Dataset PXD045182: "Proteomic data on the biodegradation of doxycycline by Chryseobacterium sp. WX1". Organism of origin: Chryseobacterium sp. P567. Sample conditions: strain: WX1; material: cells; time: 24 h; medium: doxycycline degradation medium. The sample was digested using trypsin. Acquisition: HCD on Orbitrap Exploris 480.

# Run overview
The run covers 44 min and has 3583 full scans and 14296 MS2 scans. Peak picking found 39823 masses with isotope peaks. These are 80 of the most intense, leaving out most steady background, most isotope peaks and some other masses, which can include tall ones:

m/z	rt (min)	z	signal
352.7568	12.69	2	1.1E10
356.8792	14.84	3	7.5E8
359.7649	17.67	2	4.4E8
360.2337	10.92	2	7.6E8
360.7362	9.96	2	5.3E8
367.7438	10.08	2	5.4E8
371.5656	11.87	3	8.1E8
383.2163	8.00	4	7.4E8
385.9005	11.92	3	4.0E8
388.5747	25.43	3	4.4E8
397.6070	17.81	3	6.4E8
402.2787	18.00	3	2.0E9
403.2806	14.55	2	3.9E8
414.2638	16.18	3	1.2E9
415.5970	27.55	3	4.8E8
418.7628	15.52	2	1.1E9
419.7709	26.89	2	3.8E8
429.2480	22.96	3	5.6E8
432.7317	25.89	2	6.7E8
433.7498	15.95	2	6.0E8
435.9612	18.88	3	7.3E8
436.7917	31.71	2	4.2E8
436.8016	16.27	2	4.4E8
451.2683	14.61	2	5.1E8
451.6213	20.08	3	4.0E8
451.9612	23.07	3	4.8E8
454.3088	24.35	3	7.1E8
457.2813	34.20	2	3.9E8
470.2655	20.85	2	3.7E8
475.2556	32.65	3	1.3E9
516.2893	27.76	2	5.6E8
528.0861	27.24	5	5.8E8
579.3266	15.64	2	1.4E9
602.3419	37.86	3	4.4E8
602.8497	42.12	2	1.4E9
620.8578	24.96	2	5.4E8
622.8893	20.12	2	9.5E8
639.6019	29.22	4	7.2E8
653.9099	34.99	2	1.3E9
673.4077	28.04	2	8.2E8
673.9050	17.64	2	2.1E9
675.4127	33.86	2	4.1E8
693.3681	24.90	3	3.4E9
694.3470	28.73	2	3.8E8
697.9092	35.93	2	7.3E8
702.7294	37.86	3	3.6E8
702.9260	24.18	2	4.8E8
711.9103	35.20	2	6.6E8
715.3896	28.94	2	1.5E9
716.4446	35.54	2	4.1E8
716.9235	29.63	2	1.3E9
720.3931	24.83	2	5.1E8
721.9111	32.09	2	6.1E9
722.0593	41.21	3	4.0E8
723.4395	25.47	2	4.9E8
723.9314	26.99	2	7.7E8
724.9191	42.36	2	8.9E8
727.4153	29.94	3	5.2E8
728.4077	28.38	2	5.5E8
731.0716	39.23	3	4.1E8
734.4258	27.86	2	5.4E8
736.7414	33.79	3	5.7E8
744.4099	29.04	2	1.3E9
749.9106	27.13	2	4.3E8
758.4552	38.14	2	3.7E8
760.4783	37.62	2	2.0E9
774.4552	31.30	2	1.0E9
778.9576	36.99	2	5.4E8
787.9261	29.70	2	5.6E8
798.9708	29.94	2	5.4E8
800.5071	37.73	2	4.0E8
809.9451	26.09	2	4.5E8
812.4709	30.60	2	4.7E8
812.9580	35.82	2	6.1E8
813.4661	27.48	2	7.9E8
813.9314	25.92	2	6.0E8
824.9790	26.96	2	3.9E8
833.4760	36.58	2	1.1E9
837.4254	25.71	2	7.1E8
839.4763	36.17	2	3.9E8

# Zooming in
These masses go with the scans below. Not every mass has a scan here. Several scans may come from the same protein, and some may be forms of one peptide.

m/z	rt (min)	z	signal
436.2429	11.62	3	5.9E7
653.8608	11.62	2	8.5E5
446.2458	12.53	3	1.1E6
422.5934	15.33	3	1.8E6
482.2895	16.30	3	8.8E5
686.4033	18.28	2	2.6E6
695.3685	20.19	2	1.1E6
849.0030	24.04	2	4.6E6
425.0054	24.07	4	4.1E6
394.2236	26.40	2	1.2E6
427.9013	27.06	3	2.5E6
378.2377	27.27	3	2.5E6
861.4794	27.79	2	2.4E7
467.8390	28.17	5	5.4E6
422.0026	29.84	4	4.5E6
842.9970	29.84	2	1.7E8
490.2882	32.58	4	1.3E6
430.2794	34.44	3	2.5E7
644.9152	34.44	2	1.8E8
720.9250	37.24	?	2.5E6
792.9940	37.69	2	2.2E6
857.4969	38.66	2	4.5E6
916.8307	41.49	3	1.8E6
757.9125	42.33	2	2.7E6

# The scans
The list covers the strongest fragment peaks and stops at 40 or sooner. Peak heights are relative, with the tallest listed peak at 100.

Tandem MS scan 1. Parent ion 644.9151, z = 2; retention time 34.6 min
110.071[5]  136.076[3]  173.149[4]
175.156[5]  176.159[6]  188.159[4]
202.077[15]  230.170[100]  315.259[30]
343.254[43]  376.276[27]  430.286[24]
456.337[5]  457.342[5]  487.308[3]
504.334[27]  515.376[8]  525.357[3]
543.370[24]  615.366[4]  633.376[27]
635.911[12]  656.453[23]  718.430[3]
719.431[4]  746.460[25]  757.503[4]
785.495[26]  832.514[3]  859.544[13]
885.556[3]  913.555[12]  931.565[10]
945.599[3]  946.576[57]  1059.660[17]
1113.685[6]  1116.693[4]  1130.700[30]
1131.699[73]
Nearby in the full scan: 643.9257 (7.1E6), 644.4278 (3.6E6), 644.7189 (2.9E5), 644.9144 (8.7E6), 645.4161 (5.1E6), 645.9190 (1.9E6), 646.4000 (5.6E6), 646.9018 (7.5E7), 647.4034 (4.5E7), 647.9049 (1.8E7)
Annotated peaks: 230.170 is tag ion; 315.259 is a1; 343.254 is b1; 376.276 is y1; 430.286 is b2; 487.308 is y2-NH3; 504.334 is y2; 515.376 is a3; 525.357 is b3-H2O; 543.370 is b3; 615.366 is y3-H2O; 633.376 is y3; 635.911 is precursor-H2O++; 656.453 is b4; 746.460 is y4; 757.503 is a5; 785.495 is b5; 859.544 is y5; 885.556 is a6; 913.555 is b6; 946.576 is y6
Proposed sequence: [TMT6plex]-ISLLEQK[TMT6plex]
Probability correct: 0.98
Protein: XRE family transcriptional regulator (EU348_08100, A0A411DL94, Chryseobacterium indologenes)

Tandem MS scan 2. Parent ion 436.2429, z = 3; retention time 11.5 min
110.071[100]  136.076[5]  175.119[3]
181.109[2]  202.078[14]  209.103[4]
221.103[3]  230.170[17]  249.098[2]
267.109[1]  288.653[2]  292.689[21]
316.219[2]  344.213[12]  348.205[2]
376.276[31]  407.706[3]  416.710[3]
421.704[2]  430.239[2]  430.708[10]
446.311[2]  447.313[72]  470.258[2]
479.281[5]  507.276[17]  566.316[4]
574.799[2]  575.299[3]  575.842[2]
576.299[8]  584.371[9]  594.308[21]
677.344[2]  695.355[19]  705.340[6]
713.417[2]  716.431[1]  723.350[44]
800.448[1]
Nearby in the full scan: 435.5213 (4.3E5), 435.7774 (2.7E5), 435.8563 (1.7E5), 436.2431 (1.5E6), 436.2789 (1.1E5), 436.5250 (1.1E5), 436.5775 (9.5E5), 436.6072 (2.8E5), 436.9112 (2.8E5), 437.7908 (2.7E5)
Annotated peaks: 110.071 is immonium H; 136.076 is immonium Y; 181.109 is internal-HA-CO; 209.103 is internal-HA; 230.170 is tag ion; 249.098 is internal-EH-H2O; 267.109 is internal-EH; 292.689 is y3++; 316.219 is a1; 344.213 is b1; 348.205 is y4-H2O++; 376.276 is y1; 421.704 is b5-H2O++; 430.239 is precursor-H2O+++; 430.708 is b5++; 447.313 is y2; 479.281 is a2; 507.276 is b2; 566.316 is a3; 576.299 is b3-H2O; 584.371 is y3; 594.308 is b3; 695.355 is a4; 705.340 is b4-H2O; 713.417 is y4; 723.350 is b4; 800.448 is y5
Proposed sequence: [TMT6plex]-NYSEHAK[TMT6plex]
Probability correct: 0.95
Protein: FAA hydrolase family protein (EG352_10835, A0AAD1DWF3, Chryseobacterium indologenes)

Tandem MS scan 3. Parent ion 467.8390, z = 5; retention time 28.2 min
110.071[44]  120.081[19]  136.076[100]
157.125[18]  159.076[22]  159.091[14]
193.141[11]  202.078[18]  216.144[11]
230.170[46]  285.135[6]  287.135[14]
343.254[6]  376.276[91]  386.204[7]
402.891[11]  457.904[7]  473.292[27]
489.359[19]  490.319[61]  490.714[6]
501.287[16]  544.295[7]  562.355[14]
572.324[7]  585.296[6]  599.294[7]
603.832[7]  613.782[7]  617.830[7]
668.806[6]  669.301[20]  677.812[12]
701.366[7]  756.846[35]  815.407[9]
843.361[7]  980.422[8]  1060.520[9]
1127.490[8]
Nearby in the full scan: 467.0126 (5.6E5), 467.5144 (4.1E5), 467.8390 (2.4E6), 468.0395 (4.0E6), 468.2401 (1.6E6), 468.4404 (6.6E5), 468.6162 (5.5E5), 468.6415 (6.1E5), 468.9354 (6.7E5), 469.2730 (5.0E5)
Annotated peaks: 110.071 is immonium H; 120.081 is immonium F; 136.076 is immonium Y; 159.076 is b2; 230.170 is tag ion; 285.135 is internal-FH; 287.135 is b3; 376.276 is y1; 386.204 is b4; 473.292 is y2-NH3; 490.319 is y2; 599.294 is b10++; 756.846 is b13++; 1060.520 is b9
Proposed sequence: SAQVFHYINHAEDYGLNK[TMT6plex]
Probability correct: 0.90
Protein: Dihydrolipoyl dehydrogenase (lpdA, A0A411DMB2, Chryseobacterium indologenes)

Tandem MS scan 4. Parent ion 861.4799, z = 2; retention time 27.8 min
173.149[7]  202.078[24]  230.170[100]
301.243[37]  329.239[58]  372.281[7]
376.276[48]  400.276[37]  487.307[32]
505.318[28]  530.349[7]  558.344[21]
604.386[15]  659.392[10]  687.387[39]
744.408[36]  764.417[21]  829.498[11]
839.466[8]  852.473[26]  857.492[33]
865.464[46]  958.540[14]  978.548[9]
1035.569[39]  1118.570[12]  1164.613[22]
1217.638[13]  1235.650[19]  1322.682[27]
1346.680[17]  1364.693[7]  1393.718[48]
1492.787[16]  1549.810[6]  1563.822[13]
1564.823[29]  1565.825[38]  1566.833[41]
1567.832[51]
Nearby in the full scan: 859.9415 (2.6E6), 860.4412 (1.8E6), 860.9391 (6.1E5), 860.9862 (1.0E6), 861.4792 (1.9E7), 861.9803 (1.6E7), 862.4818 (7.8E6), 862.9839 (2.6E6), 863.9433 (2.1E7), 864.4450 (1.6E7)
Annotated peaks: 230.170 is tag ion; 301.243 is a1; 329.239 is b1; 372.281 is a2; 376.276 is y1; 400.276 is b2; 487.307 is b3; 505.318 is y2; 530.349 is a4; 558.344 is b4; 604.386 is y3; 659.392 is a5; 687.387 is b5; 744.408 is b6; 764.417 is y4; 829.498 is a7; 852.473 is precursor-H2O++; 857.492 is b7; 865.464 is y5; 958.540 is b8; 978.548 is y6; 1035.569 is y7; 1118.570 is b9; 1164.613 is y8; 1217.638 is b10; 1235.650 is y9; 1322.682 is y10; 1346.680 is b11; 1393.718 is y11
Proposed sequence: [TMT6plex]-VASAEGITC[Carbamidomethyl]VEK[TMT6plex]
Probability correct: 0.99
Protein: Dihydrolipoyl dehydrogenase (lpdA, A0A411DMB2, Chryseobacterium indologenes)

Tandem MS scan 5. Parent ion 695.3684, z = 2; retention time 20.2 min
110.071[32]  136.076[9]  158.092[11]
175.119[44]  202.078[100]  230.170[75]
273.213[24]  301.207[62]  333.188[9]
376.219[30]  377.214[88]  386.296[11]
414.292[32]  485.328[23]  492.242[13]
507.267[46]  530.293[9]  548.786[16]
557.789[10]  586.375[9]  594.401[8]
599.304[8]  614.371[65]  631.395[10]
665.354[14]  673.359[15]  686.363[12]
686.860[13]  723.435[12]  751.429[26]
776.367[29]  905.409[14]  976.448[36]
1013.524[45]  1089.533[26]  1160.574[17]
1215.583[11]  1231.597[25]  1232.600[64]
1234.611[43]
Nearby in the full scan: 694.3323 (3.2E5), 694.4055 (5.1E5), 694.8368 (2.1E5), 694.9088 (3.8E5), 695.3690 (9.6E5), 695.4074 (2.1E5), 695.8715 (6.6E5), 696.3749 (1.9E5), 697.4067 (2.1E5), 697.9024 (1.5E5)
Annotated peaks: 110.071 is immonium H; 158.092 is y1-NH3; 175.119 is y1; 230.170 is tag ion; 273.213 is a1; 301.207 is b1; 376.219 is b5++; 377.214 is y3; 386.296 is a2; 414.292 is b2; 485.328 is b3; 492.242 is y4; 507.267 is b7++; 548.786 is b8-H2O++; 557.789 is b8++; 586.375 is a4; 599.304 is b9-H2O++; 614.371 is b4; 686.363 is precursor-H2O++; 686.860 is precursor-NH3++; 723.435 is a5; 751.429 is b5; 776.367 is y6; 905.409 is y7; 976.448 is y8; 1013.524 is b7; 1089.533 is y9
Proposed sequence: [TMT6plex]-AIAEHFDTTR
Probability correct: 0.99
Protein: ArsR family transcriptional regulator (EU348_05350, A0A411DJV1, Chryseobacterium indologenes)

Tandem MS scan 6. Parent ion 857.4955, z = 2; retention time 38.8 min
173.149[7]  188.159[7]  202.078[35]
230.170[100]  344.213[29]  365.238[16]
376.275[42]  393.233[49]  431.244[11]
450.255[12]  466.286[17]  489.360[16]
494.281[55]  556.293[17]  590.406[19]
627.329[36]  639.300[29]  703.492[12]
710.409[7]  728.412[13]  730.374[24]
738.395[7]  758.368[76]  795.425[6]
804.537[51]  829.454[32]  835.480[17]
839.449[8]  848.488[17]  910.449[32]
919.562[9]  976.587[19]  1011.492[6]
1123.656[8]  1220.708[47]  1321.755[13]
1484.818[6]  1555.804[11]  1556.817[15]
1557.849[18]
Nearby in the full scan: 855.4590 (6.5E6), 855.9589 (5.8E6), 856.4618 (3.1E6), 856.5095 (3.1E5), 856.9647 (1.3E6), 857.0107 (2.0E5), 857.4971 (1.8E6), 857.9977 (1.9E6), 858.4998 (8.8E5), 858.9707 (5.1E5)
Annotated peaks: 230.170 is tag ion; 365.238 is a1; 376.275 is y1; 393.233 is b1; 466.286 is a2; 489.360 is y2; 494.281 is b2; 590.406 is y3; 703.492 is y4; 710.409 is a4; 738.395 is b4; 795.425 is b5; 804.537 is y5; 848.488 is precursor-H2O++; 910.449 is b6; 919.562 is y6; 976.587 is y7; 1011.492 is b7; 1123.656 is y8; 1220.708 is y9; 1321.755 is y10
Proposed sequence: [TMT6plex]-YTPFGN[Deamidated]TLTLK[TMT6plex]
Probability correct: 0.99
Protein: Alkaline phosphatase family protein (EU348_04510, A0A411DJM1, Chryseobacterium indologenes)

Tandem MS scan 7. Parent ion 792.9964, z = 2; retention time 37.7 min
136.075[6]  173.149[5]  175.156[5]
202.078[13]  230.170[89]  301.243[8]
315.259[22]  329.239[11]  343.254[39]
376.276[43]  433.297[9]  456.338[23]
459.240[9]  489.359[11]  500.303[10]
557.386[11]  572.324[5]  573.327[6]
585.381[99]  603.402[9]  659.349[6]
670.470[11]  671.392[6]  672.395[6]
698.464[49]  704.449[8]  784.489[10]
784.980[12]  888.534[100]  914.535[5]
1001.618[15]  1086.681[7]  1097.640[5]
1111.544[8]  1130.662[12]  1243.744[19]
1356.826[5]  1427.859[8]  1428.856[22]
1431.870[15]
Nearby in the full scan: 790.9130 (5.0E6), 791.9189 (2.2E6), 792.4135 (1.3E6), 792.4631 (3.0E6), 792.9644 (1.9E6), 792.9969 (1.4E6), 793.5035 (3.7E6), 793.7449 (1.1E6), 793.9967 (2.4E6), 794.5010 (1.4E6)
Annotated peaks: no assignments
Proposed sequence: unassigned

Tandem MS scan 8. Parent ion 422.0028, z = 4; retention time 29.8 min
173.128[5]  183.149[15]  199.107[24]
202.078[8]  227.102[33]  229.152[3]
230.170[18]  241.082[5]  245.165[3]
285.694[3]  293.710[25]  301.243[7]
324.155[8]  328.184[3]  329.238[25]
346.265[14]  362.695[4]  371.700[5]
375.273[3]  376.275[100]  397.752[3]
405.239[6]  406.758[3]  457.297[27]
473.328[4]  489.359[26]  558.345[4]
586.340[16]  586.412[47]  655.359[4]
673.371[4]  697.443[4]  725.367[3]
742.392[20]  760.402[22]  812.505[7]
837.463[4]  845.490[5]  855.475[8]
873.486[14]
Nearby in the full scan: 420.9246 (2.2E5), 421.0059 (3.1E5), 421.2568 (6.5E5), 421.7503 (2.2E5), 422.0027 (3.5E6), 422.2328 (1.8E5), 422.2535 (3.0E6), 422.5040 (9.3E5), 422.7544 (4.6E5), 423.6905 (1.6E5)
Annotated peaks: 199.107 is internal-PE-CO; 227.102 is internal-PE; 230.170 is tag ion; 293.710 is y3++; 301.243 is a1; 324.155 is internal-PEP; 329.238 is b1; 376.275 is y1; 397.752 is y5-H2O++; 406.758 is y5++; 457.297 is b2; 489.359 is y2; 558.345 is a3; 586.340 is b3; 586.412 is y3; 655.359 is b4-H2O; 673.371 is b4; 697.443 is y4-H2O; 742.392 is b5-H2O; 760.402 is b5; 812.505 is y5; 845.490 is a6; 855.475 is b6-H2O; 873.486 is b6
Proposed sequence: [TMT6plex]-VQESSIPEPIK[TMT6plex]
Probability correct: 0.99
Protein: Alkaline phosphatase family protein (EU348_04510, A0A411DJM1, Chryseobacterium indologenes)

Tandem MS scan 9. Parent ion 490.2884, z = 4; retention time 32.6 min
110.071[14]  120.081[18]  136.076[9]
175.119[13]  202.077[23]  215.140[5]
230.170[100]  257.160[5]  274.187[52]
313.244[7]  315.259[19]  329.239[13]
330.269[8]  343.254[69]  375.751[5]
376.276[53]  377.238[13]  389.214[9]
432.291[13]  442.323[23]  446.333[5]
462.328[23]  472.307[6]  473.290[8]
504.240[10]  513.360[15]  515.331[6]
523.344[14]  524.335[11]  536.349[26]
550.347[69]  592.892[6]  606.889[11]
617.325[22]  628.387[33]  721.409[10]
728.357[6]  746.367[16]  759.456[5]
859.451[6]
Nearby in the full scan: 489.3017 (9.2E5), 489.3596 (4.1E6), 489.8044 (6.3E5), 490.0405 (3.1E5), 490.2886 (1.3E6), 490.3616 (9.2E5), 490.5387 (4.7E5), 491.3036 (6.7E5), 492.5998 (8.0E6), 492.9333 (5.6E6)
Annotated peaks: 175.119 is y1; 230.170 is tag ion; 257.160 is y2-NH3; 274.187 is y2; 329.239 is b1; 389.214 is y3; 442.323 is b2; 504.240 is y4; 513.360 is b3; 550.347 is b6++; 606.889 is b7++; 617.325 is y5; 628.387 is b4; 728.357 is y6-H2O; 746.367 is y6; 859.451 is y7
Proposed sequence: [TMT6plex]-VLADNK[TMT6plex]LELDDVR
Probability correct: 0.99
Protein: Alkaline phosphatase family protein (EU348_04510, A0A411DJM1, Chryseobacterium indologenes)

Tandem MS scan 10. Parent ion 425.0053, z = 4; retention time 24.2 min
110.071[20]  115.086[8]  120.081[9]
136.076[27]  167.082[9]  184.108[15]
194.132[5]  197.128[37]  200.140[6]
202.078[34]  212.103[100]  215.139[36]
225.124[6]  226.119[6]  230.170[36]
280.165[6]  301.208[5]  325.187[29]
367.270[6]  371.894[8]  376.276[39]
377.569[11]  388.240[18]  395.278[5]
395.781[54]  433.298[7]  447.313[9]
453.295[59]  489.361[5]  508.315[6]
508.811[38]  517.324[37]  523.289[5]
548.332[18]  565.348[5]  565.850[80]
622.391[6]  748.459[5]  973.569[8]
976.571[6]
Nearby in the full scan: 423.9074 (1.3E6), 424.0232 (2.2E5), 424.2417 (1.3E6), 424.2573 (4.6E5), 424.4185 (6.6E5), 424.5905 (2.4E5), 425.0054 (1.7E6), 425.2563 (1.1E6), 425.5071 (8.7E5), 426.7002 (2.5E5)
Annotated peaks: 184.108 is internal-PN-CO; 212.103 is internal-PN; 215.139 is a2; 225.124 is b2-H2O; 226.119 is internal-PQ; 230.170 is tag ion; 325.187 is internal-LPN; 367.270 is y2++; 376.276 is y1; 377.569 is y6+++; 395.781 is y3++; 453.295 is y4++; 508.315 is y5-H2O++; 508.811 is y5-NH3++; 517.324 is y5++; 565.850 is y6++; 622.391 is y7++
Proposed sequence: ELPNLPQDGK[TMT6plex]K[TMT6plex]
Probability correct: 0.99
Protein: Dihydrolipoyl dehydrogenase (lpdA, A0A411DMB2, Chryseobacterium indologenes)

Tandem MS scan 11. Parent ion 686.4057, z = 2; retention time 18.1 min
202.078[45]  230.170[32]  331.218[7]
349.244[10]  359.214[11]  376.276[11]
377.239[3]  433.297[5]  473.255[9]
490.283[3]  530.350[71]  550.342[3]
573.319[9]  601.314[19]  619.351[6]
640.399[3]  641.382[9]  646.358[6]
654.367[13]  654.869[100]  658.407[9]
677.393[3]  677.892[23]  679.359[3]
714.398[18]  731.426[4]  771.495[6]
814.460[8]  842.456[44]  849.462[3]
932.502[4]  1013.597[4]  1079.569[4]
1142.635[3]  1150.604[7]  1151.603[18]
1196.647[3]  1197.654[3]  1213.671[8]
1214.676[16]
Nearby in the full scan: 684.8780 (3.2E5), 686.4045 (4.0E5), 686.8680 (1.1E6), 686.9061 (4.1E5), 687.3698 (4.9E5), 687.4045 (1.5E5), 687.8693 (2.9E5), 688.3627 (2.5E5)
Annotated peaks: 230.170 is tag ion; 331.218 is a1; 359.214 is b1; 376.276 is y1; 433.297 is y2; 473.255 is b2; 530.350 is y3; 573.319 is a3; 601.314 is b3; 640.399 is y4-H2O; 641.382 is y4-NH3; 658.407 is y4; 677.393 is precursor-H2O++; 677.892 is precursor-NH3++; 714.398 is b4; 771.495 is y5; 814.460 is a5; 842.456 is b5; 1013.597 is y7
Proposed sequence: [TMT6plex]-ENQLQPGK[TMT6plex]
Probability correct: 0.99
Protein: XRE family transcriptional regulator (EU348_05695, A0A411DK35, Chryseobacterium indologenes)

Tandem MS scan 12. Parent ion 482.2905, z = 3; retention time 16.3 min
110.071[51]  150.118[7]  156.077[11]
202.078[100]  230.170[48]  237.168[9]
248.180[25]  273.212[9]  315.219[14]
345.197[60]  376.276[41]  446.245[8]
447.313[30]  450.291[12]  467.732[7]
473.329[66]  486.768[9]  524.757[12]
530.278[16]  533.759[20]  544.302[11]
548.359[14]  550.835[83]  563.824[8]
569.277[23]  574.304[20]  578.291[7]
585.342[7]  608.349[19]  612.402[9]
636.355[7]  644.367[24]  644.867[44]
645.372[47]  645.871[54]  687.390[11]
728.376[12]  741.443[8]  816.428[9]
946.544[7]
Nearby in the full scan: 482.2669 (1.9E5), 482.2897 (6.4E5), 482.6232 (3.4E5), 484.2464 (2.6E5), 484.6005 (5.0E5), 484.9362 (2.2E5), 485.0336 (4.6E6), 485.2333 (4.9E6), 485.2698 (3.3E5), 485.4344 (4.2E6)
Annotated peaks: 230.170 is tag ion; 237.168 is y2++; 315.219 is y3++; 345.197 is b1; 376.276 is y1; 446.245 is b2; 473.329 is y2; 486.768 is b6++; 550.835 is y7++; 574.304 is b3; 612.402 is y3-NH3; 687.390 is b4; 741.443 is y4-NH3; 816.428 is b5
Proposed sequence: [TMT6plex]-N[Deamidated]TQLERPK[TMT6plex]
Probability correct: 0.99
Protein: Alkaline phosphatase family protein (EU348_04510, A0A411DJM1, Chryseobacterium indologenes)

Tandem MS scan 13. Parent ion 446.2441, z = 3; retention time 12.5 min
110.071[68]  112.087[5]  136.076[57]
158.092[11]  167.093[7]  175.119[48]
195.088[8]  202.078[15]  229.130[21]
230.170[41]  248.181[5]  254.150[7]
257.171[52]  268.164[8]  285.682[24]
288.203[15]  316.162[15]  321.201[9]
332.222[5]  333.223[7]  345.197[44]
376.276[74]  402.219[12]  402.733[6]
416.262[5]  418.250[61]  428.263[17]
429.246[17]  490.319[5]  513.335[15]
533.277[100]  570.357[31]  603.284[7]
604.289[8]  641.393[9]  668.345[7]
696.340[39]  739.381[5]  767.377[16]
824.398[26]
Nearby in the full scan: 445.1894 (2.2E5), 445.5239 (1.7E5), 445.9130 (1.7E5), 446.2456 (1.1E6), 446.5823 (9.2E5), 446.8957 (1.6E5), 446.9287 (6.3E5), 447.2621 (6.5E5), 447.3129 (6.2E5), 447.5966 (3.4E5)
Annotated peaks: 110.071 is immonium H; 136.076 is immonium Y; 167.093 is internal-GH-CO; 195.088 is internal-GH; 230.170 is tag ion; 257.171 is y2++; 285.682 is y3++; 321.201 is y4++; 376.276 is y1; 402.733 is y5++; 418.250 is b2; 513.335 is y2; 533.277 is b3; 570.357 is y3; 641.393 is y4; 668.345 is a4; 696.340 is b4; 739.381 is a5; 767.377 is b5; 824.398 is b6
Proposed sequence: [TMT6plex]-STDYAGHK[TMT6plex]
Probability correct: 0.90
Protein: Alkaline phosphatase family protein (EU348_04510, A0A411DJM1, Chryseobacterium indologenes)

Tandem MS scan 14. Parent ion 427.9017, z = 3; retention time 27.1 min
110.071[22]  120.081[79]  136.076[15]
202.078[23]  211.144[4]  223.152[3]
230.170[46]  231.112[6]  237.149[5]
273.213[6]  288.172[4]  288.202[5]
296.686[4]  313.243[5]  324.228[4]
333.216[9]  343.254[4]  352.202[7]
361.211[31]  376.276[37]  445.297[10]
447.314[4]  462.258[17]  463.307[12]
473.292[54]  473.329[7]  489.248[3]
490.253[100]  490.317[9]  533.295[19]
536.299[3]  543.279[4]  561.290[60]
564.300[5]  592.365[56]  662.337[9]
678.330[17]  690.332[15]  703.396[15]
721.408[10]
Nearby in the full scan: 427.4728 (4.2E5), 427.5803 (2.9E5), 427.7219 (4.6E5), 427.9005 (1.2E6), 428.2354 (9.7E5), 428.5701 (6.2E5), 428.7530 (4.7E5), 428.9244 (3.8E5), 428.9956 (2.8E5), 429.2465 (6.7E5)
Annotated peaks: 120.081 is immonium F; 223.152 is y2++; 230.170 is tag ion; 288.172 is y3-NH3++; 296.686 is y3++; 333.216 is a1; 352.202 is y4-H2O++; 361.211 is b1; 376.276 is y1; 445.297 is y2; 462.258 is a2; 490.253 is b2; 533.295 is a3; 543.279 is b3-H2O; 561.290 is b3; 592.365 is y3; 662.337 is a4; 690.332 is b4; 703.396 is y4-H2O; 721.408 is y4
Proposed sequence: [TMT6plex]-MEAEFS[Dehydrated]K[TMT6plex]
Probability correct: 0.85
Protein: Serine hydrolase (EU348_14075, A0A411DPF1, Chryseobacterium indologenes)

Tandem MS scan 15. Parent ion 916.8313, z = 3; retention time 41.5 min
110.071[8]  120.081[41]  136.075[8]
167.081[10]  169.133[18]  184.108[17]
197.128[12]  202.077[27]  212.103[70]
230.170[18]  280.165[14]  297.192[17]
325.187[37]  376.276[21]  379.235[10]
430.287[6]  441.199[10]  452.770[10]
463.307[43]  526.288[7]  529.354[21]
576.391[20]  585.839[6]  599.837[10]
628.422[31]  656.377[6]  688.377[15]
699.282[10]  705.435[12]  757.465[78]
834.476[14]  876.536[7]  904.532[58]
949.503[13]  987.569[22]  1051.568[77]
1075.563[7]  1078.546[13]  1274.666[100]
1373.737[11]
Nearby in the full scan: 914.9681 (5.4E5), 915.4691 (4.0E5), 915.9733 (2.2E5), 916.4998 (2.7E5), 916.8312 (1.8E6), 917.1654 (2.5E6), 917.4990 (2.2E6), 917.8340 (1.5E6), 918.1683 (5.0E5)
Annotated peaks: 120.081 is immonium F; 169.133 is internal-VP-CO; 184.108 is internal-PN-CO; 197.128 is internal-VP; 212.103 is internal-PN; 230.170 is tag ion; 325.187 is internal-PNI; 376.276 is y1; 430.287 is b2; 441.199 is internal-PVED; 463.307 is y2; 529.354 is b3; 576.391 is y3; 628.422 is b4; 699.282 is internal-PVEDEE; 705.435 is y4; 757.465 is b5; 834.476 is y5; 876.536 is a6; 904.532 is b6; 949.503 is y6; 987.569 is b7-CH4SO; 1051.568 is b7; 1078.546 is y7; 1274.666 is y9; 1373.737 is y10
Proposed sequence: [TMT6plex]-VTVVEFM[Oxidation]PNIVPVEDEEISK[TMT6plex]
Probability correct: 0.99
Protein: a variant or close relative of Dihydrolipoyl dehydrogenase (lpdA, A0A411DMB2, Chryseobacterium indologenes)

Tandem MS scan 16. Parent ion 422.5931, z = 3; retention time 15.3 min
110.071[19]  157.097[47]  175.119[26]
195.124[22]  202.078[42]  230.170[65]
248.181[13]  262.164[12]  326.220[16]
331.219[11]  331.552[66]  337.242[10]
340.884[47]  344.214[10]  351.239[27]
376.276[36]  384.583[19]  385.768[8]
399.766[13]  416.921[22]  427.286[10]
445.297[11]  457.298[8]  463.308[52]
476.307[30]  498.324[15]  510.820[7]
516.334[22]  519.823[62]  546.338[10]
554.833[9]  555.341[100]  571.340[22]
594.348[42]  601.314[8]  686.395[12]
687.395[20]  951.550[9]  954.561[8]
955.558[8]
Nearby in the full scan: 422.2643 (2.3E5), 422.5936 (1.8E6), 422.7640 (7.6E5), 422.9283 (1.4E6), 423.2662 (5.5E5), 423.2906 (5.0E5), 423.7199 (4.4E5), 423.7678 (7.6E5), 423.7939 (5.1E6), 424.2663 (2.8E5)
Annotated peaks: 157.097 is b2; 230.170 is tag ion; 376.276 is y1; 416.921 is precursor-NH3+++; 445.297 is y2-H2O; 463.308 is y2; 476.307 is y4++; 498.324 is internal-ASK[TMT6plex]-H2O; 510.820 is y5-H2O++; 516.334 is internal-ASK[TMT6plex]; 519.823 is y5++; 546.338 is y6-H2O++; 555.341 is y6++; 594.348 is y3
Proposed sequence: GVASK[TMT6plex]MSK[TMT6plex]
Probability correct: 0.99
Protein: Dihydrolipoyl dehydrogenase (lpdA, A0A411DMB2, Chryseobacterium indologenes)

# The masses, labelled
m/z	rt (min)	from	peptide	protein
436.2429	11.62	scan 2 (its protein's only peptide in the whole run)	[TMT6plex]-NYSEHAK[TMT6plex]	FAA hydrolase family protein (A0AAD1DWF3) (rests on one peptide)
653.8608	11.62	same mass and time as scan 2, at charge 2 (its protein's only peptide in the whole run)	[TMT6plex]-NYSEHAK[TMT6plex]	FAA hydrolase family protein (A0AAD1DWF3) (rests on one peptide)
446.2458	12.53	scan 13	[TMT6plex]-STDYAGHK[TMT6plex]	Alkaline phosphatase family protein (A0A411DJM1)
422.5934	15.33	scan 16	GVASK[TMT6plex]MSK[TMT6plex]	lpdA
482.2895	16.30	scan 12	[TMT6plex]-N[Deamidated]TQLERPK[TMT6plex]	Alkaline phosphatase family protein (A0A411DJM1)
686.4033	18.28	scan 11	[TMT6plex]-ENQLQPGK[TMT6plex]	XRE family transcriptional regulator (A0A411DK35)
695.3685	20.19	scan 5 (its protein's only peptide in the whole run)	[TMT6plex]-AIAEHFDTTR	ArsR family transcriptional regulator (A0A411DJV1) (rests on one peptide)
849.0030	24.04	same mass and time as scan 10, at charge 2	ELPNLPQDGK[TMT6plex]K[TMT6plex]	lpdA
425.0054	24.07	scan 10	ELPNLPQDGK[TMT6plex]K[TMT6plex]	lpdA
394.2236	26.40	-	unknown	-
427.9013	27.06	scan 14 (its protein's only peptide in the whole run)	[TMT6plex]-MEAEFS[Dehydrated]K[TMT6plex]	Serine hydrolase (A0A411DPF1) (rests on one peptide)
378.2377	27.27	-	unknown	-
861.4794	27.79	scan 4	[TMT6plex]-VASAEGITC[Carbamidomethyl]VEK[TMT6plex]	lpdA
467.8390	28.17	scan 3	SAQVFHYINHAEDYGLNK[TMT6plex]	lpdA
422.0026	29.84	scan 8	[TMT6plex]-VQESSIPEPIK[TMT6plex]	Alkaline phosphatase family protein (A0A411DJM1)
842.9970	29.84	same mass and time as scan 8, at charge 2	[TMT6plex]-VQESSIPEPIK[TMT6plex]	Alkaline phosphatase family protein (A0A411DJM1)
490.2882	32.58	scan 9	[TMT6plex]-VLADNK[TMT6plex]LELDDVR	Alkaline phosphatase family protein (A0A411DJM1)
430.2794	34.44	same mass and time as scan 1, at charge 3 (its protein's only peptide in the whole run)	[TMT6plex]-ISLLEQK[TMT6plex]	XRE family transcriptional regulator (A0A411DL94) (rests on one peptide)
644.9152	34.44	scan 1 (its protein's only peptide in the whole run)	[TMT6plex]-ISLLEQK[TMT6plex]	XRE family transcriptional regulator (A0A411DL94) (rests on one peptide)
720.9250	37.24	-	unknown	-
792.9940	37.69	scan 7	unknown	-
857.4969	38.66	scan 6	[TMT6plex]-YTPFGN[Deamidated]TLTLK[TMT6plex]	Alkaline phosphatase family protein (A0A411DJM1)
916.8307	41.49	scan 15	[TMT6plex]-VTVVEFM[Oxidation]PNIVPVEDEEISK[TMT6plex]	a variant or close relative of lpdA
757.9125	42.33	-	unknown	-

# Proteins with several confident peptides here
- Scans 3, 4, 10, 15 and 16: 5 peptides of Dihydrolipoyl dehydrogenase (lpdA, A0A411DMB2, Chryseobacterium indologenes) or of its close relatives.
- Scans 6, 8, 9, 12 and 13: 5 peptides of Alkaline phosphatase family protein (EU348_04510, A0A411DJM1, Chryseobacterium indologenes). These scans cover residues 25-32, 269-279, 305-312, 410-422 and 444-454 of its 548 residues.